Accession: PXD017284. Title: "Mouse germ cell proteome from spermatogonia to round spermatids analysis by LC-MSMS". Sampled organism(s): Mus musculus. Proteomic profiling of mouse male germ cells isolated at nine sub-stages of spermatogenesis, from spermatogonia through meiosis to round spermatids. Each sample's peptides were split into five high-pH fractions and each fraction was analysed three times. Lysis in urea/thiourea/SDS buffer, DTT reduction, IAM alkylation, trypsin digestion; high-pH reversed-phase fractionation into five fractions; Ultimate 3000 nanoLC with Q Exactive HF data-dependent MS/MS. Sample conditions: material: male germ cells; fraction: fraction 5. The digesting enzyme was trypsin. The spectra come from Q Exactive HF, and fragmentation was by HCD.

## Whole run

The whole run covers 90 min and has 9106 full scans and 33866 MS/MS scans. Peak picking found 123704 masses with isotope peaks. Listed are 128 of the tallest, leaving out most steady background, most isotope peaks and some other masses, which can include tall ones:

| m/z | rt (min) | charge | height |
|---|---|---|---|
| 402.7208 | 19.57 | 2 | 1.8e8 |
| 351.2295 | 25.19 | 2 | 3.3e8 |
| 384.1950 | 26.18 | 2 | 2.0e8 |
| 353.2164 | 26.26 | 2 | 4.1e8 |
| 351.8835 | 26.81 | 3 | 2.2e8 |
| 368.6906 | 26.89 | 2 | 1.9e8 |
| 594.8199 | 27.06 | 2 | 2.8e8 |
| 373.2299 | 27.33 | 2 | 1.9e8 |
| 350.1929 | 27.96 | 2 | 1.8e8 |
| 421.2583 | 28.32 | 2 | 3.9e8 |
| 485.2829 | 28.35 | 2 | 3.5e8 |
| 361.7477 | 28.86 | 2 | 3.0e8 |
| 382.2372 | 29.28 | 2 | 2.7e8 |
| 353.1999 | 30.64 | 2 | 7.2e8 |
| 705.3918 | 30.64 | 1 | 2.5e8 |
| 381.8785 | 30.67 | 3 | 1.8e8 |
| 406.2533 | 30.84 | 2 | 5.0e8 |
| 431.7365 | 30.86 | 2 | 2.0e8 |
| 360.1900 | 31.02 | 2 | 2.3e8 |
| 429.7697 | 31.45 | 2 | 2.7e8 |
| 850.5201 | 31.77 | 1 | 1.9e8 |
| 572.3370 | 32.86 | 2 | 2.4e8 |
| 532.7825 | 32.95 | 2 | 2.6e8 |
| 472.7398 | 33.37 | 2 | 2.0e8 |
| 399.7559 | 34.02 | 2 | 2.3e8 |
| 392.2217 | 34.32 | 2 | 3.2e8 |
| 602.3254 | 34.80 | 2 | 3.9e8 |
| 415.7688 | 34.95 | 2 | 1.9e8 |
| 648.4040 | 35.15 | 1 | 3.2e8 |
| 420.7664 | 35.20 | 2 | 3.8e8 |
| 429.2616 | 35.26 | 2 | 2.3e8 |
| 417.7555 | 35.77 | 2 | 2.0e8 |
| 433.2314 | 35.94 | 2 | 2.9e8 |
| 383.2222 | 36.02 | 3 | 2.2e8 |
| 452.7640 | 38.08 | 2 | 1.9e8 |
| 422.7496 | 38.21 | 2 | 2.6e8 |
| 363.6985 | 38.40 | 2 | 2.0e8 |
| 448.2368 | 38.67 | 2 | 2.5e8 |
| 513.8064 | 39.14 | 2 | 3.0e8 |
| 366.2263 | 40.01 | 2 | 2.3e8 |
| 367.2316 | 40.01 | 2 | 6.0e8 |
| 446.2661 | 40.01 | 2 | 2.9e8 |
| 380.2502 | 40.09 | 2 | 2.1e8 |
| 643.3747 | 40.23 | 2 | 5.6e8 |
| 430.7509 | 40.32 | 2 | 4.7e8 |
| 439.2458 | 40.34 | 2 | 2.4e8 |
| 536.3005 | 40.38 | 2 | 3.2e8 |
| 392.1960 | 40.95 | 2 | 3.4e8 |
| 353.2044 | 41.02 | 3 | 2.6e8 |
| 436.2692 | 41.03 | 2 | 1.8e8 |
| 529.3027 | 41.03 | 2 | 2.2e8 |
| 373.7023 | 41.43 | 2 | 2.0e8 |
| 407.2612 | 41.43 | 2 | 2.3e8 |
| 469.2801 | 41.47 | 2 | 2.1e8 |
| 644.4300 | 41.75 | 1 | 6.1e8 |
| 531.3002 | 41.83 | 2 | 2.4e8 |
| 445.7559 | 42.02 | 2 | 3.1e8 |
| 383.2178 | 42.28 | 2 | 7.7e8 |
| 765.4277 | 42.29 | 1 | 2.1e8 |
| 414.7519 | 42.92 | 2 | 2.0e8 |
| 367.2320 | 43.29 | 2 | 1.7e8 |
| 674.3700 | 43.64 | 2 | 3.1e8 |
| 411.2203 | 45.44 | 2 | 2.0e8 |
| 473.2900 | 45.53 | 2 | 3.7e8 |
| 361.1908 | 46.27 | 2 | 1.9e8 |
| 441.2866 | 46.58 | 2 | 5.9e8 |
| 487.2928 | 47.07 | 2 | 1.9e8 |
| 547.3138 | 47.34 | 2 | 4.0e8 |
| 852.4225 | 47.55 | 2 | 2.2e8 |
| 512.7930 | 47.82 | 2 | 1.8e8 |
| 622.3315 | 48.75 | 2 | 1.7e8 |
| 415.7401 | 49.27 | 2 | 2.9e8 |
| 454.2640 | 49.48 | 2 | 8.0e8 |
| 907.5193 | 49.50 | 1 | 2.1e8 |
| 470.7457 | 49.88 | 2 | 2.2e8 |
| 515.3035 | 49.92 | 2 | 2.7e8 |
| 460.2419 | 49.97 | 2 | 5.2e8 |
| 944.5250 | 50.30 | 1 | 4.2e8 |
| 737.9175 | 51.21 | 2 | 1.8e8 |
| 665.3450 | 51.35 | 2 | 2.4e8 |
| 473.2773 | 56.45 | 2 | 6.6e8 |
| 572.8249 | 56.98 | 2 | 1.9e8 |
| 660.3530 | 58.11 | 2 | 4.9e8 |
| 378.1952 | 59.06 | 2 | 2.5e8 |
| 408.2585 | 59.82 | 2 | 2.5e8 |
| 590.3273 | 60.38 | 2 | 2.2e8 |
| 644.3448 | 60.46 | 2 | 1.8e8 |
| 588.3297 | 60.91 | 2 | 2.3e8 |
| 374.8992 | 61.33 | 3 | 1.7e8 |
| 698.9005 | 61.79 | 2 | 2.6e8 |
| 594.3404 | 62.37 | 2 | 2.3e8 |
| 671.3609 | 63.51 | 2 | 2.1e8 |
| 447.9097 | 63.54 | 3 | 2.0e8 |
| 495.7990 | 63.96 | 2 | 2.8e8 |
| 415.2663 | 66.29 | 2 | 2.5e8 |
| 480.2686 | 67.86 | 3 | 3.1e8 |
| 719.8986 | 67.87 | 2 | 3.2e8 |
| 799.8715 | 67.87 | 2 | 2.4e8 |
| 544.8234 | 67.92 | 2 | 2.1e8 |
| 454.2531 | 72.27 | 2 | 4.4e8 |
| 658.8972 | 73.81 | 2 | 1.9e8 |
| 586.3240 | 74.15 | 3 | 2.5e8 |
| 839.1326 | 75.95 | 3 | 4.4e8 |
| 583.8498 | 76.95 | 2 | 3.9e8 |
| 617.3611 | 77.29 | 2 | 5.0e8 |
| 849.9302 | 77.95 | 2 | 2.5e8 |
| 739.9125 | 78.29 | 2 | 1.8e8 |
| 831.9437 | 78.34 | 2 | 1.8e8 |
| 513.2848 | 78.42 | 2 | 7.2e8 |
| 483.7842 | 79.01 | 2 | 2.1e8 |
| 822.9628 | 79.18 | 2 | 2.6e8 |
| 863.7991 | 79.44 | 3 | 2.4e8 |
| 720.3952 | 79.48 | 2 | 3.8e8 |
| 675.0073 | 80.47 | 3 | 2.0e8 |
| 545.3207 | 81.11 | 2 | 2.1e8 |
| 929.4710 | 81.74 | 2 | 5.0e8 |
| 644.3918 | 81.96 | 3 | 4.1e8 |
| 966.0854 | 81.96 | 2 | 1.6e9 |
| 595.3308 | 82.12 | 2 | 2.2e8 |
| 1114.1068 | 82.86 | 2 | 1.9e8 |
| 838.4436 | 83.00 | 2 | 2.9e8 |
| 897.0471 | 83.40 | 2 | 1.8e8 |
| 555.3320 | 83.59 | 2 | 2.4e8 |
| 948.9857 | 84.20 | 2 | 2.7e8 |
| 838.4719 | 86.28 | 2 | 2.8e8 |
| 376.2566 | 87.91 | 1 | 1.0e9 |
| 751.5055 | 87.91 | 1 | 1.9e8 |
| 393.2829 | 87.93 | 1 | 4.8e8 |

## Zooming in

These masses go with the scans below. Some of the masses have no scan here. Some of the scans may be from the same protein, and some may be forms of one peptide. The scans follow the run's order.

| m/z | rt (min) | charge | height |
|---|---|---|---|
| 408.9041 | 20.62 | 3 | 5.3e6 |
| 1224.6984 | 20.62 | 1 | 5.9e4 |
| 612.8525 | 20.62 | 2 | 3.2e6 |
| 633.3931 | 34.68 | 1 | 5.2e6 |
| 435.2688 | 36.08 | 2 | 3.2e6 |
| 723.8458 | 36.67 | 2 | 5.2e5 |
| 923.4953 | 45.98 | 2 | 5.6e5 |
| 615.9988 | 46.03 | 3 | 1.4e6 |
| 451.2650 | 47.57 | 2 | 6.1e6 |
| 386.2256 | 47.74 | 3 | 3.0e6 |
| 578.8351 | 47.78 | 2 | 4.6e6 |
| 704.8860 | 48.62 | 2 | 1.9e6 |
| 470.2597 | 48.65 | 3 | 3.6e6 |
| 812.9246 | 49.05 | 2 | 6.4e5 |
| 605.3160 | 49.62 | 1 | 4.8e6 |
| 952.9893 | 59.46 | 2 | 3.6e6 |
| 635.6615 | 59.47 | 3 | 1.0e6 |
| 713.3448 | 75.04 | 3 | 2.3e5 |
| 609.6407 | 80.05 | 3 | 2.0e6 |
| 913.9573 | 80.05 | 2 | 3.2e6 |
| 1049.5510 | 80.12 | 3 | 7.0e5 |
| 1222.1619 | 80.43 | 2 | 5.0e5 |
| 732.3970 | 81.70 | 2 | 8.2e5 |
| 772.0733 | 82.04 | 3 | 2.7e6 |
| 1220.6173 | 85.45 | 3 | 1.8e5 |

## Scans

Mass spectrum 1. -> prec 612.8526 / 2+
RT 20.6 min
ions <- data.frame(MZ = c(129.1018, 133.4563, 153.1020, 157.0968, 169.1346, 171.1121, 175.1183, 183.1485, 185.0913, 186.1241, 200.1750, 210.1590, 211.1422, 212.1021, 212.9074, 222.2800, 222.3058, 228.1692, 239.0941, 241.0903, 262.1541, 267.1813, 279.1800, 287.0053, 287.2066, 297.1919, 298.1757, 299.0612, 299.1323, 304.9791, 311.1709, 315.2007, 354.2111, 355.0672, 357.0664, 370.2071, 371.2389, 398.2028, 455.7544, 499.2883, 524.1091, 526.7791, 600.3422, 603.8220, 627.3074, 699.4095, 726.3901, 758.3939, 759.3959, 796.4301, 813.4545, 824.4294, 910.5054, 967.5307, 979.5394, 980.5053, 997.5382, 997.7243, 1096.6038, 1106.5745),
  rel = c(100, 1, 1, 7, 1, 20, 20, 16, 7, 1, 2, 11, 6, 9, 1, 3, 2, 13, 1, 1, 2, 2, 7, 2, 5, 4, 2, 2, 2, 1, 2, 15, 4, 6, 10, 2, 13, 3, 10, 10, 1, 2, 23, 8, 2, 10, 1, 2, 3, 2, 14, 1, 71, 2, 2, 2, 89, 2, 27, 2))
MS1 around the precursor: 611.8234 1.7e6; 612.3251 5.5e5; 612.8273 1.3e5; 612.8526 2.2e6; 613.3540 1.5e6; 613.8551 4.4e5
Likeliest peptide: KVSPNVTQPVR
Assignment confidence: near certain, 99%
Other candidates: -
Ions assigned: internal SP-CO = 157.0968, y1 = 175.1183, internal SP = 185.0913, a2 = 200.1750, b2-H2O = 210.1590, b2-NH3 = 211.1422, internal PN = 212.1021, b2 = 228.1692, a3 = 287.2066, b3-H2O = 297.1919, b3-NH3 = 298.1757, internal SPN = 299.1323, internal PNV = 311.1709, b3 = 315.2007, y3-NH3 = 354.2111, y3 = 371.2389, internal VSPN = 398.2028, y8++ = 455.7544, y5 = 600.3422, y6 = 699.4095, y7-NH3 = 796.4301, y7 = 813.4545, y8 = 910.5054, y9-NH3 = 980.5053, y9 = 997.5382, y10 = 1096.6038

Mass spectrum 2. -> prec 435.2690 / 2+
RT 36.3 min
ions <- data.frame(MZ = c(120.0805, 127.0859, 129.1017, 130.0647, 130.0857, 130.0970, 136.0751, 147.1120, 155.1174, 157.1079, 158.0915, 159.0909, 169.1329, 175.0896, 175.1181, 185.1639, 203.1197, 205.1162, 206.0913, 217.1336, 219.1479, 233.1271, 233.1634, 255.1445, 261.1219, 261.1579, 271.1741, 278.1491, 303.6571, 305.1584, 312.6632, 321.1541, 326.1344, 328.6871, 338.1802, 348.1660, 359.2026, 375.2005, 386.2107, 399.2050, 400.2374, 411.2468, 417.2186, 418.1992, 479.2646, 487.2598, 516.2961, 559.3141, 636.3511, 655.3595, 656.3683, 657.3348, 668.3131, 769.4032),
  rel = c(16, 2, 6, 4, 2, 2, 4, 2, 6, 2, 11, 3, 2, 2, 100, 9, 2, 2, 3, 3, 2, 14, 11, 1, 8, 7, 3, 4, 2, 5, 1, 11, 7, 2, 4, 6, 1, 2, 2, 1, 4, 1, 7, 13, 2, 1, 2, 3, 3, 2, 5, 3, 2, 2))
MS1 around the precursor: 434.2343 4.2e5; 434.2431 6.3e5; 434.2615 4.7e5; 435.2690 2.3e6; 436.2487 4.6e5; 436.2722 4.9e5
Likeliest peptide: none found

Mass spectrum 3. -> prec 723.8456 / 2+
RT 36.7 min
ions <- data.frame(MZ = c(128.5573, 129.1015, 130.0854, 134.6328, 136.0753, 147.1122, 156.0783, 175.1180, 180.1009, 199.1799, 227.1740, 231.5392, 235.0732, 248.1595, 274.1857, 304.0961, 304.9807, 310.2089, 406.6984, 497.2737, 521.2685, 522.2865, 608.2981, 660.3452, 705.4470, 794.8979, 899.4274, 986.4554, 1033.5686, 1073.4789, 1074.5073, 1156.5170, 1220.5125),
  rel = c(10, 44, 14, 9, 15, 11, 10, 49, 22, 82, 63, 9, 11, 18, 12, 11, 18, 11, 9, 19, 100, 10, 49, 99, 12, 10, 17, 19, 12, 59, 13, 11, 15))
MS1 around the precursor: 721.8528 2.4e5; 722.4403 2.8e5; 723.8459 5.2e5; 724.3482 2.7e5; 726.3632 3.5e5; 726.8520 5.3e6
Likeliest peptide: LLM[Oxidation]SSYQSPGGYK
Assignment confidence: near certain, 99%
Other candidates: -
Ions assigned: y1-H2O = 129.1015, y1-NH3 = 130.0854, imm(Y) = 136.0753, y1 = 147.1122, a2 = 199.1799, b2 = 227.1740, internal M[Oxidation]S = 235.0732, b3-CH4SO = 310.2089, y5 = 521.2685, y6 = 608.2981, y8 = 899.4274, y9 = 986.4554, y10 = 1073.4789, y11-CH4SO = 1156.5170, y11 = 1220.5125

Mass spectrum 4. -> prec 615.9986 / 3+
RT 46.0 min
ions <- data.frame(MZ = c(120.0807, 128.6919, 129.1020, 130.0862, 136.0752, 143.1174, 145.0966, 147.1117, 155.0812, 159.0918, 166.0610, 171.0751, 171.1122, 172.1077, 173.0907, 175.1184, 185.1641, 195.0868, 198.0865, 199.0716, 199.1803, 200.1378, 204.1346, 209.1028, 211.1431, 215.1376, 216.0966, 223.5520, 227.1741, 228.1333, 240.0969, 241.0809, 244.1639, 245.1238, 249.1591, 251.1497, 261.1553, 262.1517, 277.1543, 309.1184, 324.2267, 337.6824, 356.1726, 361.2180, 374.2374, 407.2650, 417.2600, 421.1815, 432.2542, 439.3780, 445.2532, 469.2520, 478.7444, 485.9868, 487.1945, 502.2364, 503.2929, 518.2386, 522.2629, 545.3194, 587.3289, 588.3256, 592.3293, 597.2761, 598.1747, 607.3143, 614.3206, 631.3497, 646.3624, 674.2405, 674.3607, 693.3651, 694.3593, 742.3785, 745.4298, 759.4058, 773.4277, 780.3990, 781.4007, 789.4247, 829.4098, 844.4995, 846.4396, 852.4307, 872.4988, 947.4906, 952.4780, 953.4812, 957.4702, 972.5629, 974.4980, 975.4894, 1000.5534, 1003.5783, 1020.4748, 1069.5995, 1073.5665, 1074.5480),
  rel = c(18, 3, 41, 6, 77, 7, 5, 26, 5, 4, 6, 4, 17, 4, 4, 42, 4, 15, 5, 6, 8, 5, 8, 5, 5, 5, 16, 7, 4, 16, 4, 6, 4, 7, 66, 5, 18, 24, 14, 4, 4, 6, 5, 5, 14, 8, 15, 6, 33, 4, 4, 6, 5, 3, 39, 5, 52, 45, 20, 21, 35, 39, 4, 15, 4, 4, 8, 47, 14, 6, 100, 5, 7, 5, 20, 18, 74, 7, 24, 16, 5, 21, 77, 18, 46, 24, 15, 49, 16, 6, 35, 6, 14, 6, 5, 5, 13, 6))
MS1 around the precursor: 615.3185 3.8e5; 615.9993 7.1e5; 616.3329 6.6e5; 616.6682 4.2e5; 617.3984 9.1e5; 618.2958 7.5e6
Likeliest peptide: RFIQEVVQSQQAAVSR
Assignment confidence: near certain, 99%
Other candidates: -
Ions assigned: imm(F) = 120.0807, internal AV-CO = 143.1174, internal AV = 171.1122, y3-H2O++ = 172.1077, y1 = 175.1184, internal QS-H2O = 198.0865, internal VQ-CO = 200.1378, internal QS = 216.0966, internal VQ = 228.1333, y2-NH3 = 245.1238, y2 = 262.1517, b5++ = 337.6824, y3 = 361.2180, b3 = 417.2600, y4 = 432.2542, y9-H2O++ = 478.7444, y5 = 503.2929, b4 = 545.3194, y6-NH3 = 614.3206, y6 = 631.3497, a5 = 646.3624, b5 = 674.3607, y7-NH3 = 742.3785, a6 = 745.4298, y7 = 759.4058, b6 = 773.4277, y8-NH3 = 829.4098, a7 = 844.4995, y8 = 846.4396, b7 = 872.4988, y9-NH3 = 957.4702, a8 = 972.5629, y9 = 974.4980, b8 = 1000.5534, y10 = 1073.5665
Probably mixed in: YITASTFAQAR/2 at m/z 614.82, with b2 = 277.1543, y4 = 445.2532, y6 = 693.3651, y7 = 780.3990, y9 = 952.4780

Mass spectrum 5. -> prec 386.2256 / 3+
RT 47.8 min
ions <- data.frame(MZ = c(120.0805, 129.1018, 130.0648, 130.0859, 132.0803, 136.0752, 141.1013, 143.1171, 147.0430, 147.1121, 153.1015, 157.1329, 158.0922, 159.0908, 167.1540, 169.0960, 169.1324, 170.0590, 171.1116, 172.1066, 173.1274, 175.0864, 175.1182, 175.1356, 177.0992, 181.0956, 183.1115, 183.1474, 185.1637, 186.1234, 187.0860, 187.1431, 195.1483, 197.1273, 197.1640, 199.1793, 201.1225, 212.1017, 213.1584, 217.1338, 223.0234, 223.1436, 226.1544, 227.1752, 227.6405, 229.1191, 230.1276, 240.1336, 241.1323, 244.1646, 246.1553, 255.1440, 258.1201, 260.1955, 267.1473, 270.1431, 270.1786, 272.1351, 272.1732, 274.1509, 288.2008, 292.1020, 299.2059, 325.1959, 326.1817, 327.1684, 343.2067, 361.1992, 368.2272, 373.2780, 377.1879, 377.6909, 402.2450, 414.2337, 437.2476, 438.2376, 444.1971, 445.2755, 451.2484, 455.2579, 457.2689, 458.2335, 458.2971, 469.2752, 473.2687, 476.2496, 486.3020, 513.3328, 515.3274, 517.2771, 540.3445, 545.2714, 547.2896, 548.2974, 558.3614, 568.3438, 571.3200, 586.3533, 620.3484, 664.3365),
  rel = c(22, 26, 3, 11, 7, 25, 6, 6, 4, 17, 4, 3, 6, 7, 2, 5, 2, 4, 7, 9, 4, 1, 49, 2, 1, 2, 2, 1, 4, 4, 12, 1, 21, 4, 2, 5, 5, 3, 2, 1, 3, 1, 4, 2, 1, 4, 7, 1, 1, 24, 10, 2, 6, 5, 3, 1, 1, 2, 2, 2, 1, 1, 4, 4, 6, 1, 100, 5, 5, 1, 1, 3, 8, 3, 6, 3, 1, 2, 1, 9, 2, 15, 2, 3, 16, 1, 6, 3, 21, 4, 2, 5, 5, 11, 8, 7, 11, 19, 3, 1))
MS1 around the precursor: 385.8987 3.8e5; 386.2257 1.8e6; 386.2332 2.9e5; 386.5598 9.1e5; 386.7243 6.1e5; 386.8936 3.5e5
Likeliest peptide: KGLSSILDPAR
Assignment confidence: near certain, 99%
Other candidates: -
Ions assigned: b3-H2O++ = 141.1013, internal GL-CO = 143.1171, y1-NH3 = 158.0922, b2-NH3 = 169.0960, internal GL = 171.1116, y3++ = 172.1066, internal LS-CO = 173.1274, y1 = 175.1182, internal LS-H2O = 183.1115, b2 = 186.1234, internal IL-CO = 199.1793, internal LS = 201.1225, internal IL = 227.1752, internal LD = 229.1191, y2 = 246.1553, b3 = 299.2059, y3-H2O = 325.1959, y3-NH3 = 326.1817, y3 = 343.2067, b4-H2O = 368.2272, a5 = 445.2755, b5-H2O = 455.2579, y4 = 458.2335, b5 = 473.2687, a6 = 558.3614, b6-H2O = 568.3438, y5 = 571.3200, b6 = 586.3533

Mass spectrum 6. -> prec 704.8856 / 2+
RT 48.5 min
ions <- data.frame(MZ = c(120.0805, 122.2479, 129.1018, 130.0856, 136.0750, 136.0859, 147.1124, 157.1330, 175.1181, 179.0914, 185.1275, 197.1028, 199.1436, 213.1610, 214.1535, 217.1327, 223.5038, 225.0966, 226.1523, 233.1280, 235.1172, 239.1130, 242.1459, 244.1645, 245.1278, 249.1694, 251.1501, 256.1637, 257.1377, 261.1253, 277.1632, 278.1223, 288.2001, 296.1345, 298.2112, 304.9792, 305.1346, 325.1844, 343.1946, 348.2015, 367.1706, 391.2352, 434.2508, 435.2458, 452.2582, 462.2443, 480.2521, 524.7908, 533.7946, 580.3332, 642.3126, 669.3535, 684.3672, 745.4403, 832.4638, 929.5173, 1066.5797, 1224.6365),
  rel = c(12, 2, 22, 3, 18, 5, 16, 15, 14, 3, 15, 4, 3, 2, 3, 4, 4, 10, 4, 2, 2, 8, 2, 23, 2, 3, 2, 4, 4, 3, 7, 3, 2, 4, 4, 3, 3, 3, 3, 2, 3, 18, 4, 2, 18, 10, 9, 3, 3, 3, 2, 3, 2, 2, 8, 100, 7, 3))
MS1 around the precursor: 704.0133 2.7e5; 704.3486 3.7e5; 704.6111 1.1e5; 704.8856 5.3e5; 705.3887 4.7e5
Likeliest peptide: AIASHPSAALMALR
Assignment confidence: near certain, 99%
Other candidates: -
Ions assigned: a2 = 157.1330, y1 = 175.1181, b2 = 185.1275, internal SH-CO = 197.1028, internal SH = 225.0966, internal HP = 235.1172, internal LM = 245.1278, b3 = 256.1637, internal ASH-H2O = 278.1223, y2 = 288.2001, internal ASH = 296.1345, b4-H2O = 325.1844, b4 = 343.1946, a5 = 452.2582, b5-H2O = 462.2443, b5 = 480.2521, y10-H2O++ = 524.7908, y10++ = 533.7946, y7 = 745.4403, y8 = 832.4638, y9 = 929.5173, y10 = 1066.5797, y12 = 1224.6365

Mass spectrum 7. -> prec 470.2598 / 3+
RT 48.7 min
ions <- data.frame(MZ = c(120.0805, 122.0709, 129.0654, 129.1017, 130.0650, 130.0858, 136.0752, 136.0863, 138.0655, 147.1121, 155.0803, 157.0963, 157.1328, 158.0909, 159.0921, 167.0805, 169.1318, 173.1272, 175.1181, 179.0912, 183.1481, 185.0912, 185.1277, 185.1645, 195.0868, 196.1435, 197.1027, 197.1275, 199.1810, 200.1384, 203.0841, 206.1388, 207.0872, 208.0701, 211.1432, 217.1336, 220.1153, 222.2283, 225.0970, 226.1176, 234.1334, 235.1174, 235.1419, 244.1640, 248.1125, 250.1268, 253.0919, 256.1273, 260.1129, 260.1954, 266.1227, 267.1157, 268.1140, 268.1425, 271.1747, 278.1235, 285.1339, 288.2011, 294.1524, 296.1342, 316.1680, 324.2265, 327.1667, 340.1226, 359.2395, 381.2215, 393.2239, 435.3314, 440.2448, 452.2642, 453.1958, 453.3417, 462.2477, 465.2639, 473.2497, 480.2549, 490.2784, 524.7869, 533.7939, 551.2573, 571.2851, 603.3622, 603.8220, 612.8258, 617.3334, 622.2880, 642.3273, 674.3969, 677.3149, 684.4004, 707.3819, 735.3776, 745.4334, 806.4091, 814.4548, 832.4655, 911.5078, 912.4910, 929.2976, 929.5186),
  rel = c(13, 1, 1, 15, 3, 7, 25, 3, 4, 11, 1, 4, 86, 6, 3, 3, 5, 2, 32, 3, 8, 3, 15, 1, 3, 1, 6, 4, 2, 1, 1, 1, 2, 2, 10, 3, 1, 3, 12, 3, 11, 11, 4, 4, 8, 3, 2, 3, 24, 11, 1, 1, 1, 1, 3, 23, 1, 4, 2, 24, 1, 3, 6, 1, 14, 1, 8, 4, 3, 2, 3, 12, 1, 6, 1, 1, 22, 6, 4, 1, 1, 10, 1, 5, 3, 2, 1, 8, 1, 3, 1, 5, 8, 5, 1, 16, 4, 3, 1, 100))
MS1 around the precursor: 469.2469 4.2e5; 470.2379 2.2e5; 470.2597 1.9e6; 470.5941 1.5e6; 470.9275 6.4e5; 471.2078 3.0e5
The same neutral mass as scan 6, in a different charge state and at about the same time. Recurring here: that scan's b2, b5, y1, y2, y7, y8, y9 and y10++.
Likeliest peptide: AIASHPSAALMALR
Assignment confidence: near certain, 99%
Other candidates: -
Ions assigned: internal PS-CO = 157.0963, a2 = 157.1328, y1-NH3 = 158.0909, internal PS-H2O = 167.0805, y1 = 175.1181, internal PS = 185.0912, b2 = 185.1277, internal SH-CO = 197.1027, internal MA = 203.0841, internal SH-H2O = 207.0872, internal SH = 225.0970, internal HP = 235.1174, internal PSA = 256.1273, y2-NH3 = 271.1747, internal ASH-H2O = 278.1235, y2 = 288.2011, internal ASH = 296.1342, internal ALM = 316.1680, internal PSAA = 327.1667, y3 = 359.2395, internal PSAAL = 440.2448, b5-H2O = 462.2477, y9++ = 465.2639, y4-NH3 = 473.2497, b5 = 480.2549, y4 = 490.2784, y10-H2O++ = 524.7869, y10++ = 533.7939, internal PSAALM = 571.2851, y5 = 603.3622, y12-H2O++ = 603.8220, y12++ = 612.8258, y6 = 674.3969, a8 = 707.3819, b8 = 735.3776, y7 = 745.4334, b9 = 806.4091, y8-H2O = 814.4548, y8 = 832.4655, y9-H2O = 911.5078, y9-NH3 = 912.4910, y9 = 929.5186

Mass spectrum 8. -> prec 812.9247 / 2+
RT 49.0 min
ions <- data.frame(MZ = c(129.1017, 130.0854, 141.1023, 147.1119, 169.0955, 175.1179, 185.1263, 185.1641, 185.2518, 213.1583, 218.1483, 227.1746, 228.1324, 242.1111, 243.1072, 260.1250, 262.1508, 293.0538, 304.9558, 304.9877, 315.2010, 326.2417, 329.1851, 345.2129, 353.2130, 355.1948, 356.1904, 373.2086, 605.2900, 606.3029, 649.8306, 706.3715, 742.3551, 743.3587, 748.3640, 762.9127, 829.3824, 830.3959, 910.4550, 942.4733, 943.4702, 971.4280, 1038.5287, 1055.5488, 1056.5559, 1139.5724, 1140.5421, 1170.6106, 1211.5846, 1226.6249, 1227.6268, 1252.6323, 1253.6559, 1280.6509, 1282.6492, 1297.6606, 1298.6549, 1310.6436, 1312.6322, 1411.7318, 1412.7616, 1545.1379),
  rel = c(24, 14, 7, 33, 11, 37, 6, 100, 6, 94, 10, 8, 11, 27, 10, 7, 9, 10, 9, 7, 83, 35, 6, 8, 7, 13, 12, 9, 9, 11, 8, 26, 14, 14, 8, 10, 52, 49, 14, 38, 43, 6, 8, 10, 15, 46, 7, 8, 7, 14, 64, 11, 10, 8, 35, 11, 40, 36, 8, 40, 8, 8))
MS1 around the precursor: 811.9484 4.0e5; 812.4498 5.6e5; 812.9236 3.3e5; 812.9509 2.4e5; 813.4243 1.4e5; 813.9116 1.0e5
Likeliest peptide: no confident match
Several fragments fit a peptide of similar m/z: VILAGNLLSHNTQSR/2 at m/z 811.95, with y1 = 175.1179, b2 = 213.1583, y2 = 262.1508, b3 = 326.2417, y6 = 742.3551, y8 = 942.4733, y11 = 1226.6249, y12 = 1297.6606

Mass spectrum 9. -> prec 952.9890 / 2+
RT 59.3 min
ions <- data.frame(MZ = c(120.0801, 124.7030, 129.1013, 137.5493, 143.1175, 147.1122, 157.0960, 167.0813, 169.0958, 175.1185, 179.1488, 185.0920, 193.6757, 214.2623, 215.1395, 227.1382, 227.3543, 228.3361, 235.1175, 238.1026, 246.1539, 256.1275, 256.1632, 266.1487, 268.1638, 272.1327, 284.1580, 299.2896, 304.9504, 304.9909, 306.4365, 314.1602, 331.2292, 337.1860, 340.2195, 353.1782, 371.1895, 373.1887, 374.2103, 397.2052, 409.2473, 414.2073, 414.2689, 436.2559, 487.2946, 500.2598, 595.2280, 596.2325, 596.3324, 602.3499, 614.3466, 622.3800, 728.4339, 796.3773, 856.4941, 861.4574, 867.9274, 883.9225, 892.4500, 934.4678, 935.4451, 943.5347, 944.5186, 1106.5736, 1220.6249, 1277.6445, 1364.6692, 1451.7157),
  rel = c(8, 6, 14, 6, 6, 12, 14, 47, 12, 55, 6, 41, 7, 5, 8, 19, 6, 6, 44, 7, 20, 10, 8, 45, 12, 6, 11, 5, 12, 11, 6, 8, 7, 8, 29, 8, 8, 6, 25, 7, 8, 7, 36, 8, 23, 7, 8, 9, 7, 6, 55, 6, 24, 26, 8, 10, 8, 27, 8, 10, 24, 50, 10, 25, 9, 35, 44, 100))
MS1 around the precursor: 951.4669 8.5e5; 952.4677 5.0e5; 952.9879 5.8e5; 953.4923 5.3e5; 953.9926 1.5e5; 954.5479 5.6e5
Likeliest peptide: GLPSVSSGNYSQLQLQAR
Assignment confidence: near certain, 99%
Other candidates: -
Ions assigned: a2 = 143.1175, y1 = 175.1185, y2 = 246.1539, internal PSV-H2O = 266.1487, b3 = 268.1638, internal PSV = 284.1580, b4-H2O = 337.1860, internal PSVS = 371.1895, y3 = 374.2103, b5-H2O = 436.2559, y4 = 487.2946, y6 = 728.4339, y7 = 856.4941, y16++ = 867.9274, y8 = 943.5347, y9 = 1106.5736, y10 = 1220.6249, y11 = 1277.6445, y12 = 1364.6692, y13 = 1451.7157

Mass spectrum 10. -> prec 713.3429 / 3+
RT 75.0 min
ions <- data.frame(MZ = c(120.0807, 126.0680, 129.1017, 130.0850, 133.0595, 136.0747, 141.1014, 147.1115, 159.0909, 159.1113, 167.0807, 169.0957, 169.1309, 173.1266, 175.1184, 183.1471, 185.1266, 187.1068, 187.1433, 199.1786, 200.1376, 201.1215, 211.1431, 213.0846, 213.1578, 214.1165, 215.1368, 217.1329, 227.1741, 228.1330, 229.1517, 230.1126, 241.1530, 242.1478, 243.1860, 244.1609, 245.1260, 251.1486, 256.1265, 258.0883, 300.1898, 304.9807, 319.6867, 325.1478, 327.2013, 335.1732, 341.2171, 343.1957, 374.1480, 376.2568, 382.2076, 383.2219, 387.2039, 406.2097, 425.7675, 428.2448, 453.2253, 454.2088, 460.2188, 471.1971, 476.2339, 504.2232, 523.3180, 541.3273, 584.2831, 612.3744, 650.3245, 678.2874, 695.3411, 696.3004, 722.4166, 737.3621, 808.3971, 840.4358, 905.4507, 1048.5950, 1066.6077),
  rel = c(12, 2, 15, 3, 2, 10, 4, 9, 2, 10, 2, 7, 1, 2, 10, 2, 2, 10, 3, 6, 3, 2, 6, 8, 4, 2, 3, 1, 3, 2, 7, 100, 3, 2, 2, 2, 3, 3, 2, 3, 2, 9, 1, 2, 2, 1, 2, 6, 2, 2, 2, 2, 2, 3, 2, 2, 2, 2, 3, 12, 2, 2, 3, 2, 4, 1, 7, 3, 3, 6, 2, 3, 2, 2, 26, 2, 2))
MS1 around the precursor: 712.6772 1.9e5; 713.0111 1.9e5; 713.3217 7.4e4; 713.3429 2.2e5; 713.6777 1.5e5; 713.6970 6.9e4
Likeliest peptide: SVLC[Carbamidomethyl]STPC[Carbamidomethyl]VNIPASPFMQK picked at isotope +2
Assignment confidence: likely, 80%
Other candidates: SVLC[Carbamidomethyl]STPC[Carbamidomethyl]VN[Deamidated]IPASPFMQK picked at isotope +1, long shot, 20%
The 1 Da shift has two readings: isotope or deamidation.
Ions assigned (first sequence): imm(F) = 120.0807, y1-H2O = 129.1017, y1-NH3 = 130.0850, y1 = 147.1115, a2 = 159.1113, b2-H2O = 169.0957, b2 = 187.1068, internal PAS = 256.1265, b3 = 300.1898, internal VNI = 327.2013, internal C[Carbamidomethyl]VN = 374.1480, y3 = 406.2097, y8++ = 453.2253, b4 = 460.2188, internal PC[Carbamidomethyl]VN = 471.1971, internal PFMQ = 504.2232, internal PC[Carbamidomethyl]VNI = 584.2831, y5 = 650.3245, y6 = 737.3621, y7 = 808.3971, y8 = 905.4507

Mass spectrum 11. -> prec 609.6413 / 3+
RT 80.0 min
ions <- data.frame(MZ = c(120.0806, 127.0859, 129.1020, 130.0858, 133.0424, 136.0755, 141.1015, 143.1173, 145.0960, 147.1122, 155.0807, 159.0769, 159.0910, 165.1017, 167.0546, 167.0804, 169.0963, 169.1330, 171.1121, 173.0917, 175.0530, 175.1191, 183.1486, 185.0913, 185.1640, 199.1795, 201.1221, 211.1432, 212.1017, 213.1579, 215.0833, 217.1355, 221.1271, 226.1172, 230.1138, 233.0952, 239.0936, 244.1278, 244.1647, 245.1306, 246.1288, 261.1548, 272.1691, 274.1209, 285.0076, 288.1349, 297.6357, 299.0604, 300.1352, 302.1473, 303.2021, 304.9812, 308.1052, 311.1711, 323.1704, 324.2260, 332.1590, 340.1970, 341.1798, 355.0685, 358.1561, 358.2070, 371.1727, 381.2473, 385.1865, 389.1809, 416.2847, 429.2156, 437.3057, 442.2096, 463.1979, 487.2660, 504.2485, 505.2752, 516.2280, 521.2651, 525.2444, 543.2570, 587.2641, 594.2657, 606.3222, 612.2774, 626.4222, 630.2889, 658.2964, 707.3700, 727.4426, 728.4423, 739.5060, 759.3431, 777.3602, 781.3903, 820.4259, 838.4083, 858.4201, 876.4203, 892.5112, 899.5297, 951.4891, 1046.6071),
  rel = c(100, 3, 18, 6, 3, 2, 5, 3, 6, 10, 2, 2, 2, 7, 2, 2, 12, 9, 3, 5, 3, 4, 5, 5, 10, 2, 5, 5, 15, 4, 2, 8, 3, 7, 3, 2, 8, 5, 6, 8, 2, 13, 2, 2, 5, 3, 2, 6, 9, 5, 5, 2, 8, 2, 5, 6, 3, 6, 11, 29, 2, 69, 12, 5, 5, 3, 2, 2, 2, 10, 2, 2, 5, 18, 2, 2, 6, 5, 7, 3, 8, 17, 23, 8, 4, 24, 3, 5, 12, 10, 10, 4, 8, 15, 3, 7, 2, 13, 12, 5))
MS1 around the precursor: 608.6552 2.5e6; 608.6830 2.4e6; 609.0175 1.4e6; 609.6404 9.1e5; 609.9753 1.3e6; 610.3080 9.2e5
Likeliest peptide: PAMAATSFVLMTTFPNK
Assignment confidence: near certain, 99%
Other candidates: -
Ions assigned: imm(F) = 120.0806, y1-H2O = 129.1020, y1-NH3 = 130.0858, a2 = 141.1015, internal AT-CO = 145.0960, y1 = 147.1122, internal AT-H2O = 155.0807, b2 = 169.0963, internal AT = 173.0917, internal VL-CO = 185.1640, internal PN = 212.1017, internal VL = 213.1579, internal MT-H2O = 215.0833, internal LM-CO = 217.1355, internal MT = 233.0952, y2-NH3 = 244.1278, internal LM = 245.1306, y2 = 261.1548, internal AMA = 274.1209, b3 = 300.1352, y3-H2O = 340.1970, y3-NH3 = 341.1798, y3 = 358.2070, b4 = 371.1727, b5 = 442.2096, y4-H2O = 487.2660, y4 = 505.2752, b6-H2O = 525.2444, b6 = 543.2570, y5 = 606.3222, b7-H2O = 612.2774, b7 = 630.2889, y6 = 707.3700, b8-H2O = 759.3431, b8 = 777.3602, y7 = 838.4083, b9-H2O = 858.4201, b9 = 876.4203, y8 = 951.4891

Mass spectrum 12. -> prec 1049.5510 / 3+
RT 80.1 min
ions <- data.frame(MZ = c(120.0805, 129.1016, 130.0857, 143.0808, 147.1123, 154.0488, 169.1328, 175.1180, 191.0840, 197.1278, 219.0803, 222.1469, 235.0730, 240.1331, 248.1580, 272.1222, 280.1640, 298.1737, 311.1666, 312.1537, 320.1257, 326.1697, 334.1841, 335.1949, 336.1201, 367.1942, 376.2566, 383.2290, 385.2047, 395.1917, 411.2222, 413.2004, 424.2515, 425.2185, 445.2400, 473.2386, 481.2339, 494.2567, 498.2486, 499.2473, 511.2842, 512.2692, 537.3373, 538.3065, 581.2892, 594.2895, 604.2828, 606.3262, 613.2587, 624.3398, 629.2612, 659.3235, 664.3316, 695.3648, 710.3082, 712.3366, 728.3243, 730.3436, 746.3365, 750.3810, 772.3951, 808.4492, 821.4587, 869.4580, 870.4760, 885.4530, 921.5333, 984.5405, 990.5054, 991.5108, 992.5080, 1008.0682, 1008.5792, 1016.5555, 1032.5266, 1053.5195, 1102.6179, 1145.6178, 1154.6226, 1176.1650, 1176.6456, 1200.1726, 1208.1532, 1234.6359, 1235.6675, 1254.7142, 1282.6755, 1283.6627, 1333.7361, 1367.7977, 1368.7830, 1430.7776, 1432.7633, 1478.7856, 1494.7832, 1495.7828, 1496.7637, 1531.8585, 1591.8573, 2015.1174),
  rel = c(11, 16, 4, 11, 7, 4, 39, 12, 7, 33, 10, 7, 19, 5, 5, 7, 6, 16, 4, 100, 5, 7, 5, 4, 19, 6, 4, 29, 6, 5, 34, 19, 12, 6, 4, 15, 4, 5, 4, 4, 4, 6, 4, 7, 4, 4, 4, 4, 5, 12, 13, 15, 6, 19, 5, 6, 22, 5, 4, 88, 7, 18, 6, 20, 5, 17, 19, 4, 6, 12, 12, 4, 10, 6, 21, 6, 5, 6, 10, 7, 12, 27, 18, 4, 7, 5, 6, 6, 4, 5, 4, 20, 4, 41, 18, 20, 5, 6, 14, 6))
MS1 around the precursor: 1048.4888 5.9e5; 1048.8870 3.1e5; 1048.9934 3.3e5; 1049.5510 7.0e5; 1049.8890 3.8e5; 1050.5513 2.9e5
Likeliest peptide: SM[Oxidation]TPVDVPVTSPAAAILPVHIYPLPQQMR picked at isotope +2
Assignment confidence: very likely, 90%
Other candidates: -
Ions assigned: y1 = 175.1180, b2 = 235.0730, internal PAA = 240.1331, b3-CH4SO = 272.1222, internal TPV-H2O = 280.1640, internal TPV = 298.1737, internal PVD = 312.1537, internal PVH = 334.1841, b3 = 336.1201, internal PVTS = 385.2047, internal PVDV = 411.2222, internal TPVD = 413.2004, internal PAAAI = 424.2515, internal PAAAIL = 537.3373, b6-H2O = 629.2612, y5 = 659.3235, b7-H2O = 728.3243, b7 = 746.3365, y7 = 869.4580, b20-H2O++ = 991.5108, y18++ = 1008.0682, y8 = 1032.5266, y9 = 1145.6178, y22++ = 1200.1726, y10 = 1282.6755, y12 = 1478.7856, y13 = 1591.8573, y18 = 2015.1174

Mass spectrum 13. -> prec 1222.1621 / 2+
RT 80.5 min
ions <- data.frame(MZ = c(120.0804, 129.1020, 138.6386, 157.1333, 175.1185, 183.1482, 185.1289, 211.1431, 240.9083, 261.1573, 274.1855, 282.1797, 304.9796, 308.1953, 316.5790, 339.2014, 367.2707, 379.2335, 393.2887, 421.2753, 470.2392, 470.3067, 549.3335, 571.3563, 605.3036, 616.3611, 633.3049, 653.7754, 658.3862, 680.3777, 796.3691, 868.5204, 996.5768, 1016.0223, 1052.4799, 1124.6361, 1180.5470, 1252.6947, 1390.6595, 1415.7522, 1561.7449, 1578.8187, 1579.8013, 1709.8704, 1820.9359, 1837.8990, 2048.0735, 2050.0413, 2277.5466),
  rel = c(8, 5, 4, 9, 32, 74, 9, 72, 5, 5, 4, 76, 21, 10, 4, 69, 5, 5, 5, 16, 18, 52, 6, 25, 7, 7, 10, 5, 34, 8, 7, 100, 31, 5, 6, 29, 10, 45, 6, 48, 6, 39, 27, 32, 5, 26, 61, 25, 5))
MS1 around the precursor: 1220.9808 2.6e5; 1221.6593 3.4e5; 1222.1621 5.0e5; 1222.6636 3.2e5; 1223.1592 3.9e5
Likeliest peptide: ALPLPIQMYYQQQPISTPVVR picked at isotope +1
Assignment confidence: near certain, 99%
Other candidates: -
Ions assigned: a2 = 157.1333, y1 = 175.1185, internal LP-CO = 183.1482, b2 = 185.1289, internal LP = 211.1431, y2 = 274.1855, b3 = 282.1797, internal PLP = 308.1953, internal PIQ = 339.2014, internal PIQM = 470.2392, y4 = 470.3067, internal PLPIQ = 549.3335, y5 = 571.3563, internal PIQMY = 633.3049, y6 = 658.3862, internal PLPIQM = 680.3777, internal PIQMYY = 796.3691, y8 = 868.5204, y9 = 996.5768, y17-NH3++ = 1016.0223, y10 = 1124.6361, y11 = 1252.6947, y12 = 1415.7522, y13 = 1578.8187, y14 = 1709.8704, y15 = 1837.8990, y17 = 2048.0735

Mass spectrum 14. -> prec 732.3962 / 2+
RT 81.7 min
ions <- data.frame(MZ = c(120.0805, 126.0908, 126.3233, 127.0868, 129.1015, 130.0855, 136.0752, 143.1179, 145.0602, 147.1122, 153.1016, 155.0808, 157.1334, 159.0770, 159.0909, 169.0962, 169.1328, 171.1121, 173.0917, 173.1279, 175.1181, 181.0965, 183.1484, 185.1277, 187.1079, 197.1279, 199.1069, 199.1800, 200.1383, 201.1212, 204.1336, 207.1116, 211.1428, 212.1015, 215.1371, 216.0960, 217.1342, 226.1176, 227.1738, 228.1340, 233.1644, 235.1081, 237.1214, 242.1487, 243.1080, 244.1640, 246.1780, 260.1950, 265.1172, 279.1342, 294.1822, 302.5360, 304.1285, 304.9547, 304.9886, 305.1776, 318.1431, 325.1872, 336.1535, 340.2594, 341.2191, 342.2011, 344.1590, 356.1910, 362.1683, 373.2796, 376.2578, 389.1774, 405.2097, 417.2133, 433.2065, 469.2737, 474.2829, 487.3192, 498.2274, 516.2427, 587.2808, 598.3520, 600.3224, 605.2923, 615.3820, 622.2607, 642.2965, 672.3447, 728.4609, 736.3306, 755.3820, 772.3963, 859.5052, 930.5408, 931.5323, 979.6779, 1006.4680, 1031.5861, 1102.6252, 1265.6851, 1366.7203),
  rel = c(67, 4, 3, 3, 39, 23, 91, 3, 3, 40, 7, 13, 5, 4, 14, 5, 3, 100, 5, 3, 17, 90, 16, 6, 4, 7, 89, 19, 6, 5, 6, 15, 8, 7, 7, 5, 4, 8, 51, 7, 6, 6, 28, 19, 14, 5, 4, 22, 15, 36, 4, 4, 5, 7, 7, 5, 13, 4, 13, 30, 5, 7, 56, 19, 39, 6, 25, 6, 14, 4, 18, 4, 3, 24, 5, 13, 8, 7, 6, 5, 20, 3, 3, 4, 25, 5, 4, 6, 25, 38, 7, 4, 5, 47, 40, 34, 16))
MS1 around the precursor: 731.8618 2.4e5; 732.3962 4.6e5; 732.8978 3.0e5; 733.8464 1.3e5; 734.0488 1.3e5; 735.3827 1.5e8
Likeliest peptide: PTYATAMLQNLLK
Assignment confidence: near certain, 99%
Other candidates: -
Ions assigned: y1-H2O = 129.1015, y1-NH3 = 130.0855, imm(Y) = 136.0752, y1 = 147.1122, internal AT-H2O = 155.0808, a2 = 171.1121, internal AT = 173.0917, b2-H2O = 181.0965, b2 = 199.1069, internal LL-CO = 199.1800, internal NL-CO = 200.1383, internal YA-CO = 207.1116, internal LL = 227.1738, internal NL = 228.1340, internal YA = 235.1081, internal TY-CO = 237.1214, internal LQ = 242.1487, internal QN = 243.1080, y2 = 260.1950, internal TY = 265.1172, internal TAM = 304.1285, internal TYA-H2O = 318.1431, internal TYA = 336.1535, internal NLL = 341.2191, b3-H2O = 344.1590, internal LQN = 356.1910, b3 = 362.1683, y3 = 373.2796, a4 = 405.2097, internal TAML = 417.2133, b4 = 433.2065, internal LQNL = 469.2737, y4 = 487.3192, b5-H2O = 516.2427, b6-H2O = 587.2808, y5-NH3 = 598.3520, b6 = 605.2923, y5 = 615.3820, y6 = 728.4609, b7 = 736.3306, y7 = 859.5052, y8 = 930.5408, y9 = 1031.5861, y10 = 1102.6252, y11 = 1265.6851, y12 = 1366.7203

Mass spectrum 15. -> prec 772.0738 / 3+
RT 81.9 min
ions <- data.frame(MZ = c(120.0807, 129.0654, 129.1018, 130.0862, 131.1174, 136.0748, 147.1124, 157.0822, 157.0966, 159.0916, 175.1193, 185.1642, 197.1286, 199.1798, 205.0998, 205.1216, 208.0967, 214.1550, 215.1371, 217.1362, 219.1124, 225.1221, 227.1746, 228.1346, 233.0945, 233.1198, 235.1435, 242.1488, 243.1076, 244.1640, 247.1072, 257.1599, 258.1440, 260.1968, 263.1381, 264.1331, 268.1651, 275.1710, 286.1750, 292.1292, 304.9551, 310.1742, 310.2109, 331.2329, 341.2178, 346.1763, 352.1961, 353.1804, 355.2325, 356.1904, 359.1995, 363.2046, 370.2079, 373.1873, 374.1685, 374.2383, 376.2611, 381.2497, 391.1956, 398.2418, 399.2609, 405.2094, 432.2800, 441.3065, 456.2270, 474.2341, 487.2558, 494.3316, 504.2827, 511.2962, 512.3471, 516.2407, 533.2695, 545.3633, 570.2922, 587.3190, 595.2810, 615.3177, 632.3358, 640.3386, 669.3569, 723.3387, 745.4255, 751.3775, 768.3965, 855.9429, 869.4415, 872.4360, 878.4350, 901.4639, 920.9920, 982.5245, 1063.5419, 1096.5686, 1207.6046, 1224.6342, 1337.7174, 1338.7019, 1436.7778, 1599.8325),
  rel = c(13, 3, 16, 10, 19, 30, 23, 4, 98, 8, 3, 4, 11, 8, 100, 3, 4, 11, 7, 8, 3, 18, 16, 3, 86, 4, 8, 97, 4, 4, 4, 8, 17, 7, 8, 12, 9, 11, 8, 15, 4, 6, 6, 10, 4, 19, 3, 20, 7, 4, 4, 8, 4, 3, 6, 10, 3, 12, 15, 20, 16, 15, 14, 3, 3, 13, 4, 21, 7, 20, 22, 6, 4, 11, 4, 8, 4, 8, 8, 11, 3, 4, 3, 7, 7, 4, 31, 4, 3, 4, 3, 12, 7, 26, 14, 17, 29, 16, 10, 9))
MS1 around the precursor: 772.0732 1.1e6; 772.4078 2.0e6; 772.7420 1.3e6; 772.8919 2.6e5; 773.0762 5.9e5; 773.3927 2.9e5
Likeliest peptide: TMLQIQYVLQNLTQEHVQK
Assignment confidence: near certain, 99%
Other candidates: -
Ions assigned: y1-H2O = 129.1018, y1-NH3 = 130.0862, imm(Y) = 136.0748, y1 = 147.1124, internal LT-H2O = 197.1286, a2 = 205.0998, internal LQ-CO = 214.1550, internal LT = 215.1371, internal NL = 228.1346, b2 = 233.0945, internal YV-CO = 235.1435, internal LQ = 242.1488, internal QN = 243.1076, y2-H2O = 257.1599, y2-NH3 = 258.1440, internal YV = 263.1381, internal QY-CO = 264.1331, y2 = 275.1710, internal QY = 292.1292, internal VLQ = 341.2178, b3 = 346.1763, internal LQI = 355.2325, internal LQN = 356.1904, internal QIQ = 370.2079, internal MLQ = 373.1873, y3 = 374.2383, internal QYV = 391.1956, internal IQY = 405.2094, b4-H2O = 456.2270, b4 = 474.2341, internal IQYV = 504.2827, y4 = 511.2962, internal QIQY = 533.2695, b5-NH3 = 570.2922, b5 = 587.3190, y5 = 640.3386, y11++ = 669.3569, y6-NH3 = 751.3775, y6 = 768.3965, y14-NH3++ = 855.9429, y7 = 869.4415, b7 = 878.4350, y15++ = 920.9920, y8 = 982.5245, y9 = 1096.5686, y10-NH3 = 1207.6046, y10 = 1224.6342, y11 = 1337.7174, y12 = 1436.7778, y13 = 1599.8325

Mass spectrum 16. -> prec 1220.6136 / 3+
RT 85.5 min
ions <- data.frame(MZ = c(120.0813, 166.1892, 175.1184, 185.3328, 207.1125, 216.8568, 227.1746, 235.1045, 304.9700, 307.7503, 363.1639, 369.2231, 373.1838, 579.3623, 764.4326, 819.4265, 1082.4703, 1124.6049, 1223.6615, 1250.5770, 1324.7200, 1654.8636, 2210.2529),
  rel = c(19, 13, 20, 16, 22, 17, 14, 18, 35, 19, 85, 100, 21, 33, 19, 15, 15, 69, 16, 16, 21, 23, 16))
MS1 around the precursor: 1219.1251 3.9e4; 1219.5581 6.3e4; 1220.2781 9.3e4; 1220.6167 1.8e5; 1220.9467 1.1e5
Likeliest peptide: SFQLPPASGSSEAISTAPFQAMQTVFNVNAPLPPR picked at isotope +2
Assignment confidence: very likely, 90%
Other candidates: -
Ions assigned: imm(F) = 120.0813, y1 = 175.1184, a2 = 207.1125, b2 = 235.1045, b3 = 363.1639, y3 = 369.2231, internal PFQ = 373.1838, y5 = 579.3623, y7 = 764.4326, y15-NH3++ = 819.4265, y10 = 1124.6049, y11 = 1223.6615, y12 = 1324.7200, y15 = 1654.8636

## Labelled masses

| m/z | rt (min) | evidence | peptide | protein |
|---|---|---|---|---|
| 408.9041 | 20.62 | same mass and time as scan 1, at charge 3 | KVSPNVTQPVR | Nol9 |
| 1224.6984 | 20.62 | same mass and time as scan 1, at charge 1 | KVSPNVTQPVR | Nol9 |
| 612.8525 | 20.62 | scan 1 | KVSPNVTQPVR | Nol9 |
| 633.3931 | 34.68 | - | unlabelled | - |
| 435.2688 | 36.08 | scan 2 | unlabelled | - |
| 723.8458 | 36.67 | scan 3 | LLM[Oxidation]SSYQSPGGYK | Caprin2 |
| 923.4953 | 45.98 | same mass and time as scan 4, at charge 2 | RFIQEVVQSQQAAVSR | Arhgef1 |
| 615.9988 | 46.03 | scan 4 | RFIQEVVQSQQAAVSR | Arhgef1 |
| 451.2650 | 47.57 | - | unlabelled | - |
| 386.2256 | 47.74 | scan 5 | KGLSSILDPAR | Arhgef1 |
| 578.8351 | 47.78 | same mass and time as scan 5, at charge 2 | KGLSSILDPAR | Arhgef1 |
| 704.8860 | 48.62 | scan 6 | AIASHPSAALMALR | Arid2 |
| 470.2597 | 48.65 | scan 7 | AIASHPSAALMALR | Arid2 |
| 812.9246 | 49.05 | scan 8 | unlabelled | - |
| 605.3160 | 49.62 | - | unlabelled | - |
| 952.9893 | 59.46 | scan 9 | GLPSVSSGNYSQLQLQAR | Caprin2 |
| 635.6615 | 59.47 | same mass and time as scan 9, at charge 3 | GLPSVSSGNYSQLQLQAR | Caprin2 |
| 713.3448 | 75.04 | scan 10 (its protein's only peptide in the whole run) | SVLC[Carbamidomethyl]STPC[Carbamidomethyl]VNIPASPFMQK picked at isotope +2 (uncertain) | Pbk (rests on one peptide) |
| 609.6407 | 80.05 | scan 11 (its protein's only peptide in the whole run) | PAMAATSFVLMTTFPNK | Nsfl1c (rests on one peptide) |
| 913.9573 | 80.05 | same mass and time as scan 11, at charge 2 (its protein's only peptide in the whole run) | PAMAATSFVLMTTFPNK | Nsfl1c (rests on one peptide) |
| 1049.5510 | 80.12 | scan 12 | SM[Oxidation]TPVDVPVTSPAAAILPVHIYPLPQQMR picked at isotope +2 | Caprin2 |
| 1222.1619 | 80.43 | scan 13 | ALPLPIQMYYQQQPISTPVVR picked at isotope +1 | Arid2 |
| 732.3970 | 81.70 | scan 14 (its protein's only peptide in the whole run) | PTYATAMLQNLLK | Myo6 (rests on one peptide) |
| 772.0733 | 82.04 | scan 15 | TMLQIQYVLQNLTQEHVQK | Caprin2 |
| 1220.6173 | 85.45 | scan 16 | SFQLPPASGSSEAISTAPFQAMQTVFNVNAPLPPR picked at isotope +2 | Caprin2 |

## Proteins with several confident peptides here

- Scans 3, 9, 12, 15 and 16: 5 peptides of Caprin-2 (Caprin2, Q05A80). These scans cover residues 135-153, 646-680, 775-787, 794-811 and 873-901 of its 1031 residues.
- Scans 4 and 5: 2 peptides of Rho guanine nucleotide exchange factor 1 (Arhgef1, Q61210). These scans cover residues 135-150 and 261-271 of its 920 residues.
- Scans 6, 7 and 13: 2 peptides of AT-rich interactive domain-containing protein 2 (Arid2, E9Q7E2). These scans cover residues 603-623 and 1726-1739 of its 1828 residues.